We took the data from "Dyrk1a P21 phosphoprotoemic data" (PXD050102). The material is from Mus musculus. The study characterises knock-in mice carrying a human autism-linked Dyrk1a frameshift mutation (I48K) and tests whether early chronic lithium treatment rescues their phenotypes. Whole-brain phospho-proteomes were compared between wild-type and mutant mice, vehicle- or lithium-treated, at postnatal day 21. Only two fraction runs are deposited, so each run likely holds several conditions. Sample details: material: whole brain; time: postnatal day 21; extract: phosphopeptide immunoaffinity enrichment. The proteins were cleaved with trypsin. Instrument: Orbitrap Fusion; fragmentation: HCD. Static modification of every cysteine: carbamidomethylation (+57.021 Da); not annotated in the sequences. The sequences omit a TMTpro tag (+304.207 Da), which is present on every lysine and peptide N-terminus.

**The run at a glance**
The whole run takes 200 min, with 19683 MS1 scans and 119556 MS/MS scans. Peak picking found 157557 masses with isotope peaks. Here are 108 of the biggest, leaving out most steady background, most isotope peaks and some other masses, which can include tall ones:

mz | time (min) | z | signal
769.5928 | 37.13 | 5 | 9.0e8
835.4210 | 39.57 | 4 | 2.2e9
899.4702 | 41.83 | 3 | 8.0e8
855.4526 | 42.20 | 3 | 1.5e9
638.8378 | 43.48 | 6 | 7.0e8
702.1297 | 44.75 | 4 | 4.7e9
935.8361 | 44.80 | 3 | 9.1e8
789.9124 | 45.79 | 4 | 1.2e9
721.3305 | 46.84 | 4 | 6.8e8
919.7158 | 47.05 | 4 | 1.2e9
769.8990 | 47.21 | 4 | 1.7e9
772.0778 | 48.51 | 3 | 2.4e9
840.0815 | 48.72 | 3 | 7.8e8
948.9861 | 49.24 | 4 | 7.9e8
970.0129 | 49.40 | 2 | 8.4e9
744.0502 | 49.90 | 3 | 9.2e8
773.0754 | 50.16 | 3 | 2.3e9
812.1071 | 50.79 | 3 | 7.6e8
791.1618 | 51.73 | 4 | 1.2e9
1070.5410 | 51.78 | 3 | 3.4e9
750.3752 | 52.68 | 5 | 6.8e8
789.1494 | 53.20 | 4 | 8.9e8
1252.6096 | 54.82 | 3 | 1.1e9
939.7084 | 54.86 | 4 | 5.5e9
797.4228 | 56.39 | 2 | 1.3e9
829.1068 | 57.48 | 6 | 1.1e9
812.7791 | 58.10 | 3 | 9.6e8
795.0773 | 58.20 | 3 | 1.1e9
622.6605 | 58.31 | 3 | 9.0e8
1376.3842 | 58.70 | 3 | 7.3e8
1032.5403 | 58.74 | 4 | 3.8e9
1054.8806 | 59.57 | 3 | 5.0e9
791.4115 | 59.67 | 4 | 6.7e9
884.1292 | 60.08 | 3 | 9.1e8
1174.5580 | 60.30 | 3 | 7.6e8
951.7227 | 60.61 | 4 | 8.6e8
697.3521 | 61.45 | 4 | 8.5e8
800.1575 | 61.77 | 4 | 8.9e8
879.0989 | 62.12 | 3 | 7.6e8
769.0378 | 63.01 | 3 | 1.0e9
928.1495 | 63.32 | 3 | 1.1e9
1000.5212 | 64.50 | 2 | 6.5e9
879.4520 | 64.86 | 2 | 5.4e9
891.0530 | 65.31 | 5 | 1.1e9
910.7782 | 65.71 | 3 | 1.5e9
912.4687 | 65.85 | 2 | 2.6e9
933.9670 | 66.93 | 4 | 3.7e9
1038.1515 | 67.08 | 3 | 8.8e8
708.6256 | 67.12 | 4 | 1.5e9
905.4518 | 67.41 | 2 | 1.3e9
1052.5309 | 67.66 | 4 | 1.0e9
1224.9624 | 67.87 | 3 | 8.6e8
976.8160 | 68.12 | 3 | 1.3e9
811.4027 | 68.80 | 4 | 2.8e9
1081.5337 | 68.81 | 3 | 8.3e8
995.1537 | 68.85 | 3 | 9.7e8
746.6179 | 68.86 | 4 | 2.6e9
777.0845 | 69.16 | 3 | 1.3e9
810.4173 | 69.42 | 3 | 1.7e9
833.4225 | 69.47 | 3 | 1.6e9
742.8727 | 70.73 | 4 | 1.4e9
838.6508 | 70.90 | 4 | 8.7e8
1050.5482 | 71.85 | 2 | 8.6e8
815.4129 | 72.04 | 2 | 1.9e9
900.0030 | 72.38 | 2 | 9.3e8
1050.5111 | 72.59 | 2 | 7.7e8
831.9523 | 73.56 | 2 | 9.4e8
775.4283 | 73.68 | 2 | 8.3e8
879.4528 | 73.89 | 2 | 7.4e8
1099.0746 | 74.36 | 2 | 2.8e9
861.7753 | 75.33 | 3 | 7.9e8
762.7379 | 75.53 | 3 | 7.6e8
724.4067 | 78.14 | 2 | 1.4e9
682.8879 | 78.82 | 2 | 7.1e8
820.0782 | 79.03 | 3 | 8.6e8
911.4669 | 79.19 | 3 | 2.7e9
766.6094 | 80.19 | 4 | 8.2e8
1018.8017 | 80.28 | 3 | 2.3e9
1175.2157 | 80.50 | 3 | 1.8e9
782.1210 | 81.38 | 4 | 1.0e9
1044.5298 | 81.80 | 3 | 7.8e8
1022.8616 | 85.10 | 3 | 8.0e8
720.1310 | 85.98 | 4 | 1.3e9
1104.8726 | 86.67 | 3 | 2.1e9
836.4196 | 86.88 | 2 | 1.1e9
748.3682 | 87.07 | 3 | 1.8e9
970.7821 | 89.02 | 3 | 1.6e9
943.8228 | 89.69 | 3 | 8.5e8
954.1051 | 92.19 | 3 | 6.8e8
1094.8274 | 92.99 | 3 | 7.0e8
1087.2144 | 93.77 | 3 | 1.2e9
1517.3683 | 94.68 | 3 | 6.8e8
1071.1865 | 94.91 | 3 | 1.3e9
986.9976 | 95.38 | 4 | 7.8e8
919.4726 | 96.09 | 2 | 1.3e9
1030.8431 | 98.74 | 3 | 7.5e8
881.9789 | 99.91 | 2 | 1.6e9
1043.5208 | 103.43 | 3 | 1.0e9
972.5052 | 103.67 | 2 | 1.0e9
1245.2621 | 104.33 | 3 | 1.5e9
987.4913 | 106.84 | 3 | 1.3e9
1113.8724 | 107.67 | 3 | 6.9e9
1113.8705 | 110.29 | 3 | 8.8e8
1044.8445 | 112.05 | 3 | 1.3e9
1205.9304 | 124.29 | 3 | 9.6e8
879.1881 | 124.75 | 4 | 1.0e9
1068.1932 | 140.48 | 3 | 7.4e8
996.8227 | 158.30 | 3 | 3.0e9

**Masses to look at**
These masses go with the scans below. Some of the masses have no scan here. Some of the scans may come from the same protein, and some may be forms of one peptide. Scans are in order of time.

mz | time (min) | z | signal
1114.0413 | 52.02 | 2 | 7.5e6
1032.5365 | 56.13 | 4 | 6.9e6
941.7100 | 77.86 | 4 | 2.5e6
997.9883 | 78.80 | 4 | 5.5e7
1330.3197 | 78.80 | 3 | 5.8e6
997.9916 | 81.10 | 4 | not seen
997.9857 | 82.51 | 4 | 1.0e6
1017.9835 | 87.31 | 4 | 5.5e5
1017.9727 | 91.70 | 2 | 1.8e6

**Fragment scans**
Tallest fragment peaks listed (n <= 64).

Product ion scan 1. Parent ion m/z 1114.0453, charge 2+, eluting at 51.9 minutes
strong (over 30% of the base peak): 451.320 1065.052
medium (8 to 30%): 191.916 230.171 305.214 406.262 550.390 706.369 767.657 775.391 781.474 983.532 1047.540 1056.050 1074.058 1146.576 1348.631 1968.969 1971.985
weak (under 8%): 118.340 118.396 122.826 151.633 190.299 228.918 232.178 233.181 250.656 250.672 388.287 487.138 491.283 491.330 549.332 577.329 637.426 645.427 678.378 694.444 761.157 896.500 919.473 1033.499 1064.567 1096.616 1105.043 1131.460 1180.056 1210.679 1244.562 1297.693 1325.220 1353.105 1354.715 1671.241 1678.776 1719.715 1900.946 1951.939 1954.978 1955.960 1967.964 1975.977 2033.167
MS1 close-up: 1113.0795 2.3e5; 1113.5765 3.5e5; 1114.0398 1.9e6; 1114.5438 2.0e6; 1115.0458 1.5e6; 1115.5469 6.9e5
Assignments: 451.320 y1 +K | 550.390 y2 +V | 637.426 y3 +S | 694.444 y4 +G | 781.474 y5 +S | 896.500 y6 +D | 983.532 y7 +S | 1096.616 y8 +L | 1297.693 y10 +SN | 1354.715 y11 +G | 406.262 b1 +T | 577.329 b3 +GN | 706.369 b4 +E | 1131.460 b8 | 1244.562 b9 +L | 775.391 b5-H3PO4 | 1033.499 b8-H3PO4 | 1146.576 b9-H3PO4 | 1348.631 b11-H3PO4 | 1678.776 b15-H3PO4 | 549.332 a3 | 678.378 a4 | 1065.052 parent-H3PO4^2+ | 1105.043 parent-H2O^2+ | 305.214 tag ion
Possible peptides:
  TGNES[+79.9663]GSNLSDSGSVK, probability 99%
From: CAP-Gly domain-containing linker protein 2 (Clip2, Q9Z0H8)

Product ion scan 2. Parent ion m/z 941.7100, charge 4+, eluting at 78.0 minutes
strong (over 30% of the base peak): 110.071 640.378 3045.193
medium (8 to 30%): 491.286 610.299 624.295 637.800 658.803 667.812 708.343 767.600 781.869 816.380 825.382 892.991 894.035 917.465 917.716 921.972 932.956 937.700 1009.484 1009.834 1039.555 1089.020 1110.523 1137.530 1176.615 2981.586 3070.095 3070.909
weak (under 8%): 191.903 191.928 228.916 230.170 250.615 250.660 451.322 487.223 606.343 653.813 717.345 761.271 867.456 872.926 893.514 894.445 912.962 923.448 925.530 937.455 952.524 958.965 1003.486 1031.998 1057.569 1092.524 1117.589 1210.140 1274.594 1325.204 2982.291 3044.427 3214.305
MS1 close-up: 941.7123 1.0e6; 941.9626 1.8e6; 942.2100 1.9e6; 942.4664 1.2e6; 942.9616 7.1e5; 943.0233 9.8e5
Assignments: 640.378 y6 | 1137.530 y11 | 1274.594 y12 +H | 637.800 y12^2+ | 606.343 b3 +TAE | 894.445 b7 | 1009.484 b8 +D | 1110.523 b9 +T | 624.295 b10^2+ +H | 667.812 b11^2+ +S | 717.345 b12^2+ +V | 781.869 b13^2+ +E | 825.382 b14^2+ +S | 1031.998 b18^2+ | 1089.020 b19^2+ +N | 952.524 y10-H3PO4 | 1039.555 y11-H3PO4 | 1176.615 y12-H3PO4 | 1210.140 y24-H3PO4^2+ | 1092.524 b9-H2O | 658.803 b11-H2O^2+ | 708.343 b12-H2O^2+ | 816.380 b14-H2O^2+ | 872.926 b15-H2O^2+ | 923.448 b16-H2O^2+ | 958.965 b17-H2O^2+ | 937.455 parent-NH3^4+ | 110.071 imm(H) | 937.700 parent-NH3^4+ isotope
Possible peptides:
  TAEGSGSDTHSVESLTAQNLSLHSGTAT[+79.9663]PPLTGR, probability 65%
  TAEGSGSDTHSVESLTAQNLSLHSGT[+79.9663]ATPPLTGR, probability 20%
  another sequence or form, probability 15%
From: CAP-Gly domain-containing linker protein 2 (Clip2, Q9Z0H8)

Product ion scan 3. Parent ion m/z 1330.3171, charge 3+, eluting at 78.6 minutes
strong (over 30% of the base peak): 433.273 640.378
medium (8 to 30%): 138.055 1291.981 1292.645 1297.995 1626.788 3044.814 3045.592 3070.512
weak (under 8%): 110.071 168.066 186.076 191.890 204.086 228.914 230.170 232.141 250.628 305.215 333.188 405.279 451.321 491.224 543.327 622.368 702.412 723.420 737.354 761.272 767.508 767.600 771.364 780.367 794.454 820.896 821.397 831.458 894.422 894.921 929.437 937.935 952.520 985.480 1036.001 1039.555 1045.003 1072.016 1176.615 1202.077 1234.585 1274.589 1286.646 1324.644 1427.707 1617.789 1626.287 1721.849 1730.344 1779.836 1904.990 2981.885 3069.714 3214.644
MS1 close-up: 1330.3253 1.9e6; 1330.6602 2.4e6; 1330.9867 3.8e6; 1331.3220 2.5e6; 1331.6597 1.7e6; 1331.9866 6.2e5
Assignments: 232.141 y2 +GR | 333.188 y3 +T | 543.327 y5 +PL | 640.378 y6 +P | 821.397 y7 +T[+79.9663] | 1274.589 y12 | 433.273 b1 +Q | 702.412 b4 +PTA | 831.458 b5 +E | 1234.585 b10 | 780.367 b13^2+ +THS | 894.422 b15^2+ +VE | 937.935 b16^2+ +S | 1045.003 b18^2+ +LT | 622.368 y6-H2O | 723.420 y7-H3PO4 | 794.454 y8-H3PO4 | 952.520 y10-H3PO4 | 1039.555 y11-H3PO4 | 1176.615 y12-H3PO4 | 771.364 b13-H2O^2+ | 820.896 b14-H2O^2+ | 985.480 b17-H2O^2+ | 1036.001 b18-H2O^2+ | 1072.016 b19-NH3^2+ | 1626.287 b30-H3PO4^2+ | 405.279 a1 | 1324.644 parent-NH3^3+ | 110.071 imm(H) | 305.215 tag ion | 894.921 b15^2+ isotope | 1626.788 b30-H3PO4^2+ isotope
Possible peptides:
  QPTAEGSGSDTHSVESLTAQNLSLHSGTAT[+79.9663]PPLTGR, probability 90%
From: CAP-Gly domain-containing linker protein 2 (Clip2, Q9Z0H8)

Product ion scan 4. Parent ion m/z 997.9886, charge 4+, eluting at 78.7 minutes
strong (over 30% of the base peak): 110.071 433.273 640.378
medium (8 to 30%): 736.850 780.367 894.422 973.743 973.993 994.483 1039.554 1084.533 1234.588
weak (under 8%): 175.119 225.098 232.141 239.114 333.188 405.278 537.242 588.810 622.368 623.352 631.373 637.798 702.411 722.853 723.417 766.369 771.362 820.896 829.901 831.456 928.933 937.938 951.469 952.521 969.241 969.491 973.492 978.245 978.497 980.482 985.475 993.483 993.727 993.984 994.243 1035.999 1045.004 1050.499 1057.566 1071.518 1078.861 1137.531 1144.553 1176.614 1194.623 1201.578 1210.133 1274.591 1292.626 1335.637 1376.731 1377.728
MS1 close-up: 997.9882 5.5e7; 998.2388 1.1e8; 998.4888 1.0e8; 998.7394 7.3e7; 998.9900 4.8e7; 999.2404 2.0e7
The same neutral mass as scan 3, at another charge and at about the same time. The peaks in common include that scan's b13^2+, b15^2+, b16^2+, b18^2+, y2, y3, y6 and y12.
Assignments: 175.119 y1 +R | 232.141 y2 +G | 333.188 y3 +T | 640.378 y6 +PPL | 993.483 y9 +TAT[+79.9663] | 1050.499 y10 +G | 1137.531 y11 +S | 1274.591 y12 +H | 637.798 y12^2+ | 433.273 b1 +Q | 631.373 b3 +PT | 702.411 b4 +A | 831.456 b5 +E | 1234.588 b10 | 1335.637 b11 +T | 736.850 b12^2+ +H | 780.367 b13^2+ +S | 829.901 b14^2+ +V | 894.422 b15^2+ +E | 937.938 b16^2+ +S | 994.483 b17^2+ +L | 1045.004 b18^2+ +T | 1144.553 b20^2+ +AQ | 1201.578 b21^2+ +N | 951.469 b25^3+ | 980.482 b26^3+ +S | 622.368 y6-H2O | 623.352 y6-NH3 | 723.417 y7-H3PO4 | 952.521 y10-H3PO4 | 1039.554 y11-H3PO4 | 1176.614 y12-H3PO4 | 588.810 y12-H3PO4^2+ | 1376.731 y14-H3PO4 | 1210.133 y24-H3PO4^2+ | 771.362 b13-H2O^2+ | 820.896 b14-H2O^2+ | 928.933 b16-H2O^2+ | 985.475 b17-H2O^2+ | 1035.999 b18-H2O^2+ | 1071.518 b19-H2O^2+ | 1292.626 b23-H2O^2+ | 405.278 a1 | 973.492 parent-H3PO4^4+ | 993.727 parent-NH3^4+ | 225.098 internal-HS | 239.114 internal-TH | 110.071 imm(H) | 973.743 parent-H3PO4^4+ isotope | 973.993 parent-H3PO4^4+ 2nd isotope | 993.984 parent-NH3^4+ isotope | 994.243 parent-NH3^4+ 2nd isotope | 1377.728 y14-H3PO4 isotope
Possible peptides:
  QPTAEGSGSDTHSVESLTAQNLSLHSGTAT[+79.9663]PPLTGR, probability 95%
From: CAP-Gly domain-containing linker protein 2 (Clip2, Q9Z0H8)

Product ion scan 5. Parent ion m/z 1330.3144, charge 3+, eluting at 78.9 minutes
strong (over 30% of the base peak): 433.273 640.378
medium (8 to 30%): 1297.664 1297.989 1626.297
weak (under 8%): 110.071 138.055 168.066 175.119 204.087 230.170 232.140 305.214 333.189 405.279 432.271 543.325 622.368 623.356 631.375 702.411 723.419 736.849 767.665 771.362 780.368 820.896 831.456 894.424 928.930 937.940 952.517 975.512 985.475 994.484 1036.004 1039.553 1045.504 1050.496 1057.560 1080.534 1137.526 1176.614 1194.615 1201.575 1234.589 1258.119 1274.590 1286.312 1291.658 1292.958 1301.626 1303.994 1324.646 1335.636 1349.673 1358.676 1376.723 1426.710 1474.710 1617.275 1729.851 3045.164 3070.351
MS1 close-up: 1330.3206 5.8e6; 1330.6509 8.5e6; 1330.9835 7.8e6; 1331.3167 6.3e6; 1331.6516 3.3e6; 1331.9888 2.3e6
The same neutral mass as scan 4, at another charge and at about the same time. Shared peaks include scan 4's b21^2+, y1, y2, y3, y6, y10, y11 and y12.
Assignments: 175.119 y1 +R | 232.140 y2 +G | 333.189 y3 +T | 543.325 y5 +PL | 640.378 y6 +P | 1050.496 y10 | 1137.526 y11 +S | 1274.590 y12 +H | 1474.710 y14 +SL | 433.273 b1 +Q | 631.375 b3 +PT | 702.411 b4 +A | 831.456 b5 +E | 975.512 b7 +GS | 1234.589 b10 +GSD | 1335.636 b11 +T | 736.849 b12^2+ +H | 780.368 b13^2+ +S | 894.424 b15^2+ +VE | 937.940 b16^2+ +S | 994.484 b17^2+ +L | 1080.534 b19^2+ +TA | 1201.575 b21^2+ +QN | 1258.119 b22^2+ +L | 1301.626 b23^2+ +S | 1426.710 b25^2+ +LH | 622.368 y6-H2O | 623.356 y6-NH3 | 723.419 y7-H3PO4 | 952.517 y10-H3PO4 | 1039.553 y11-H3PO4 | 1176.614 y12-H3PO4 | 1376.723 y14-H3PO4 | 1729.851 y35-H3PO4^2+ | 771.362 b13-H2O^2+ | 820.896 b14-H2O^2+ | 928.930 b16-H2O^2+ | 985.475 b17-H2O^2+ | 1036.004 b18-H2O^2+ | 1349.673 b24-NH3^2+ | 1626.297 b30-H3PO4^2+ | 405.279 a1 | 1297.664 parent-H3PO4^3+ | 1324.646 parent-NH3^3+ | 110.071 imm(H) | 305.214 tag ion | 1297.989 parent-H3PO4^3+ isotope
Possible peptides:
  QPTAEGSGSDTHSVESLTAQNLSLHSGTAT[+79.9663]PPLTGR, probability 95%
From: CAP-Gly domain-containing linker protein 2 (Clip2, Q9Z0H8)

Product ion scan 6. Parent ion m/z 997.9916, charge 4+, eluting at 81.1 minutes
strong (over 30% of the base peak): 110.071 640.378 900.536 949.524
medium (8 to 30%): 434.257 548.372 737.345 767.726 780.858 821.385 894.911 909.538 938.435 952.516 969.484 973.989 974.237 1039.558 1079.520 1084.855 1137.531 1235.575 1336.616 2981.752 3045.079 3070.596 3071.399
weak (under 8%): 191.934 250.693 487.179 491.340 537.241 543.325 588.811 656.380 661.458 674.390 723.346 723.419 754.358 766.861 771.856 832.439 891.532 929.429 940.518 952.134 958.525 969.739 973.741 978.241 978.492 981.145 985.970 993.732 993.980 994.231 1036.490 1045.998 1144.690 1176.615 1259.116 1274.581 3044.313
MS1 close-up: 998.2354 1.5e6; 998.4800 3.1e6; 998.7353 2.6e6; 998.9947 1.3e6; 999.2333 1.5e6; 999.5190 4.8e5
Same neutral mass as scan 3, in a different charge state, but 2 min later. The peaks in common include scan 3's y5, y6, y7 and y12.
Assignments: 543.325 y5 | 640.378 y6 +P | 821.385 y7 +T[+79.9663] | 1137.531 y11 | 1274.581 y12 +H | 1259.116 y24^2+ | 723.419 y7-H3PO4 | 952.516 y10-H3PO4 | 1039.558 y11-H3PO4 | 1176.615 y12-H3PO4 | 588.811 y12-H3PO4^2+ | 771.856 b13-NH3^2+ | 929.429 b16-NH3^2+ | 985.970 b17-NH3^2+ | 1036.490 b18-NH3^2+ | 993.732 parent-NH3^4+ | 110.071 imm(H) | 993.980 parent-NH3^4+ isotope | 994.231 parent-NH3^4+ 2nd isotope
Possible peptides:
  QPTAEGSGSDTHSVESLTAQNLSLHSGTAT[+79.9663]PPLTGR, probability 60%
  another sequence or form, probability 40%
From: CAP-Gly domain-containing linker protein 2 (Clip2, Q9Z0H8), if the peptide is right

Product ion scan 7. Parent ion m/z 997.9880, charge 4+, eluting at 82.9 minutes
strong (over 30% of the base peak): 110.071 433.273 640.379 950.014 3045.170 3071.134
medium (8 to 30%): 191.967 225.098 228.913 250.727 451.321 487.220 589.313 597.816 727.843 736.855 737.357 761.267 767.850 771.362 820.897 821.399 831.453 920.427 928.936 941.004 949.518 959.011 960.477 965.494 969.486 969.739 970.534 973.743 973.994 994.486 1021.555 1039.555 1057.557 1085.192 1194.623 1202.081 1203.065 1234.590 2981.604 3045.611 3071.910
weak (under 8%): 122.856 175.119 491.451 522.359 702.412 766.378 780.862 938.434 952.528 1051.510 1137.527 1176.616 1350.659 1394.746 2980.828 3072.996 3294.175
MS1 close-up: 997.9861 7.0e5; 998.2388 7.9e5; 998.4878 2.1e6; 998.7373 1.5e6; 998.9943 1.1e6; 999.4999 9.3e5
Assignments: 175.119 y1 +R | 640.379 y6 | 970.534 y10 | 1057.557 y11 +S | 1194.623 y12 +H | 597.816 y12^2+ | 1394.746 y14 +SL | 433.273 b1 +Q | 702.412 b4 +PTA | 831.453 b5 +E | 1234.590 b10 | 952.528 y10-H2O | 1039.555 y11-H2O | 1176.616 y12-H2O | 727.843 b12-H3PO4^2+ | 771.362 b13-H3PO4^2+ | 820.897 b14-H3PO4^2+ | 928.936 b16-H3PO4^2+ | 110.071 imm(H) | 821.399 b14-H3PO4^2+ isotope
Possible peptides:
  QPTAEGSGSDT[+79.9663]HSVESLTAQNLSLHSGTATPPLTGR, probability 40%
  QPTAEGSGSDTHS[+79.9663]VESLTAQNLSLHSGTATPPLTGR, probability 30%
  QPTAEGS[+79.9663]GSDTHSVESLTAQNLSLHSGTATPPLTGR, probability 10%
  QPTAEGSGS[+79.9663]DTHSVESLTAQNLSLHSGTATPPLTGR, probability 5%
From: CAP-Gly domain-containing linker protein 2 (Clip2, Q9Z0H8)

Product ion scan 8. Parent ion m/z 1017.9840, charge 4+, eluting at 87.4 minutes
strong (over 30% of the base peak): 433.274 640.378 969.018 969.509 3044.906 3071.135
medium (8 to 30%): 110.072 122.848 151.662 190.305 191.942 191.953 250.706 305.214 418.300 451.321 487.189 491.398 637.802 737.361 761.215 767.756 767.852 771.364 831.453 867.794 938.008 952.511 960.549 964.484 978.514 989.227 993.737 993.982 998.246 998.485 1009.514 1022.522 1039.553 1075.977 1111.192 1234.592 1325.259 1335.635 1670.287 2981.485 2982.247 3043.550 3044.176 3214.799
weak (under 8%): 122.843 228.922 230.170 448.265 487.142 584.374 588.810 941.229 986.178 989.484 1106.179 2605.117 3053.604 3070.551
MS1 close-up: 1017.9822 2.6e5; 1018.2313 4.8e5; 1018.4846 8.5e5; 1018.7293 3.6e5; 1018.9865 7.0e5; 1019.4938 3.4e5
Compared with scan 3, the neutral mass is about 79.98 Da heavier. Shared peaks include scan 3's b1, b5, b10 and y6.
Assignments: 640.378 y6 | 637.802 y12^2+ | 433.274 b1 +Q | 831.453 b5 | 1234.592 b10 | 1335.635 b11 +T | 1039.553 y11-H3PO4 | 588.810 y12-H3PO4^2+ | 771.364 b13-H3PO4^2+ | 1075.977 b18-H2O^2+ | 110.072 imm(H) | 305.214 tag ion
Possible peptides:
  QPTAEGSGSDTHS[+79.9663]VESLTAQNLSLHSGTAT[+79.9663]PPLTGR, probability 50%
  QPTAEGSGSDTHS[+79.9663]VESLTAQNLSLHSGT[+79.9663]ATPPLTGR, probability 10%
  QPTAEGSGSDTHS[+79.9663]VESLTAQNLSLHS[+79.9663]GTATPPLTGR, probability 10%
  another sequence or form, probability 30%
From: CAP-Gly domain-containing linker protein 2 (Clip2, Q9Z0H8), if the peptide is right

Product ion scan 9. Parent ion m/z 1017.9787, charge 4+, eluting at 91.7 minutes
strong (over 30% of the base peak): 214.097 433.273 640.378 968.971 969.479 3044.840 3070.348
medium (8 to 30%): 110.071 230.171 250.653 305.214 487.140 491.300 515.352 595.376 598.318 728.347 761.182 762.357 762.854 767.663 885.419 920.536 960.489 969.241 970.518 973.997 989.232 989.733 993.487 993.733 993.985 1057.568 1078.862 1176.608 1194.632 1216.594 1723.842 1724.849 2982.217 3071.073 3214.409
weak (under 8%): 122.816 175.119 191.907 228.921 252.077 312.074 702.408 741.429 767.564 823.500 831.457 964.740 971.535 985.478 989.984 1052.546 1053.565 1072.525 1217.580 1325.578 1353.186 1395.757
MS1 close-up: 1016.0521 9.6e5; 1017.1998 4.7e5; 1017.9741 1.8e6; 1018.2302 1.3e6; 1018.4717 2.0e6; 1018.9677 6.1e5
Assignments: 175.119 y1 +R | 640.378 y6 | 741.429 y7 +T | 970.518 y10 +GTA | 1057.568 y11 +S | 1194.632 y12 +H | 885.419 y25^3+ | 433.273 b1 +Q | 702.408 b4 +PTA | 831.457 b5 +E | 1176.608 y12-H2O | 1052.546 y21-H3PO4^2+ | 1216.594 b10-H3PO4 | 985.478 b17-H3PO4^2+ | 993.487 parent-H3PO4^4+ | 110.071 imm(H) | 305.214 tag ion | 993.733 parent-H3PO4^4+ isotope | 993.985 parent-H3PO4^4+ 2nd isotope
Possible peptides:
  QPTAEGS[+79.9663]GSDTHSVESLTAQNLS[+79.9663]LHSGTATPPLTGR, probability 30%
  QPTAEGSGS[+79.9663]DTHSVESLTAQNLS[+79.9663]LHSGTATPPLTGR, probability 15%
  QPTAEGSGSDTHS[+79.9663]VESLTAQNLS[+79.9663]LHSGTATPPLTGR, probability 10%
  QPTAEGS[+79.9663]GSDTHSVESLT[+79.9663]AQNLSLHSGTATPPLTGR, probability 10%
  another sequence or form, probability 35%
From: CAP-Gly domain-containing linker protein 2 (Clip2, Q9Z0H8), if the peptide is right

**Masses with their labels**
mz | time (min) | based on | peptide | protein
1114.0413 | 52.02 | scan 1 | TGNES[+79.9663]GSNLSDSGSVK | Clip2
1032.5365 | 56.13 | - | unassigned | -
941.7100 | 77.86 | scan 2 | TAEGSGSDTHSVESLTAQNLSLHSGTAT[+79.9663]PPLTGR (site uncertain) | Clip2
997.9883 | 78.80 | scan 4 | QPTAEGSGSDTHSVESLTAQNLSLHSGTAT[+79.9663]PPLTGR | Clip2
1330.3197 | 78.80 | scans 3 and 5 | QPTAEGSGSDTHSVESLTAQNLSLHSGTAT[+79.9663]PPLTGR | Clip2
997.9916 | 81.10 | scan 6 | QPTAEGSGSDTHSVESLTAQNLSLHSGTAT[+79.9663]PPLTGR (uncertain) | Clip2, if the peptide is right
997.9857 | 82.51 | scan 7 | QPTAEGSGSDT[+79.9663]HSVESLTAQNLSLHSGTATPPLTGR (site uncertain) | Clip2
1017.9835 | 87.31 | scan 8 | QPTAEGSGSDTHS[+79.9663]VESLTAQNLSLHSGTAT[+79.9663]PPLTGR (uncertain) | Clip2, if the peptide is right
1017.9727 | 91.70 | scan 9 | QPTAEGS[+79.9663]GSDTHSVESLTAQNLS[+79.9663]LHSGTATPPLTGR (only a guess) | Clip2, if the peptide is right

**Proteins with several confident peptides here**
- Scans 1, 2, 3, 4, 5 and 7: 3 peptides of CAP-Gly domain-containing linker protein 2 (Clip2, Q9Z0H8). These scans cover residues 149-184 and 199-214 of its 1047 residues. Scans 6, 8 and 9 may belong here too.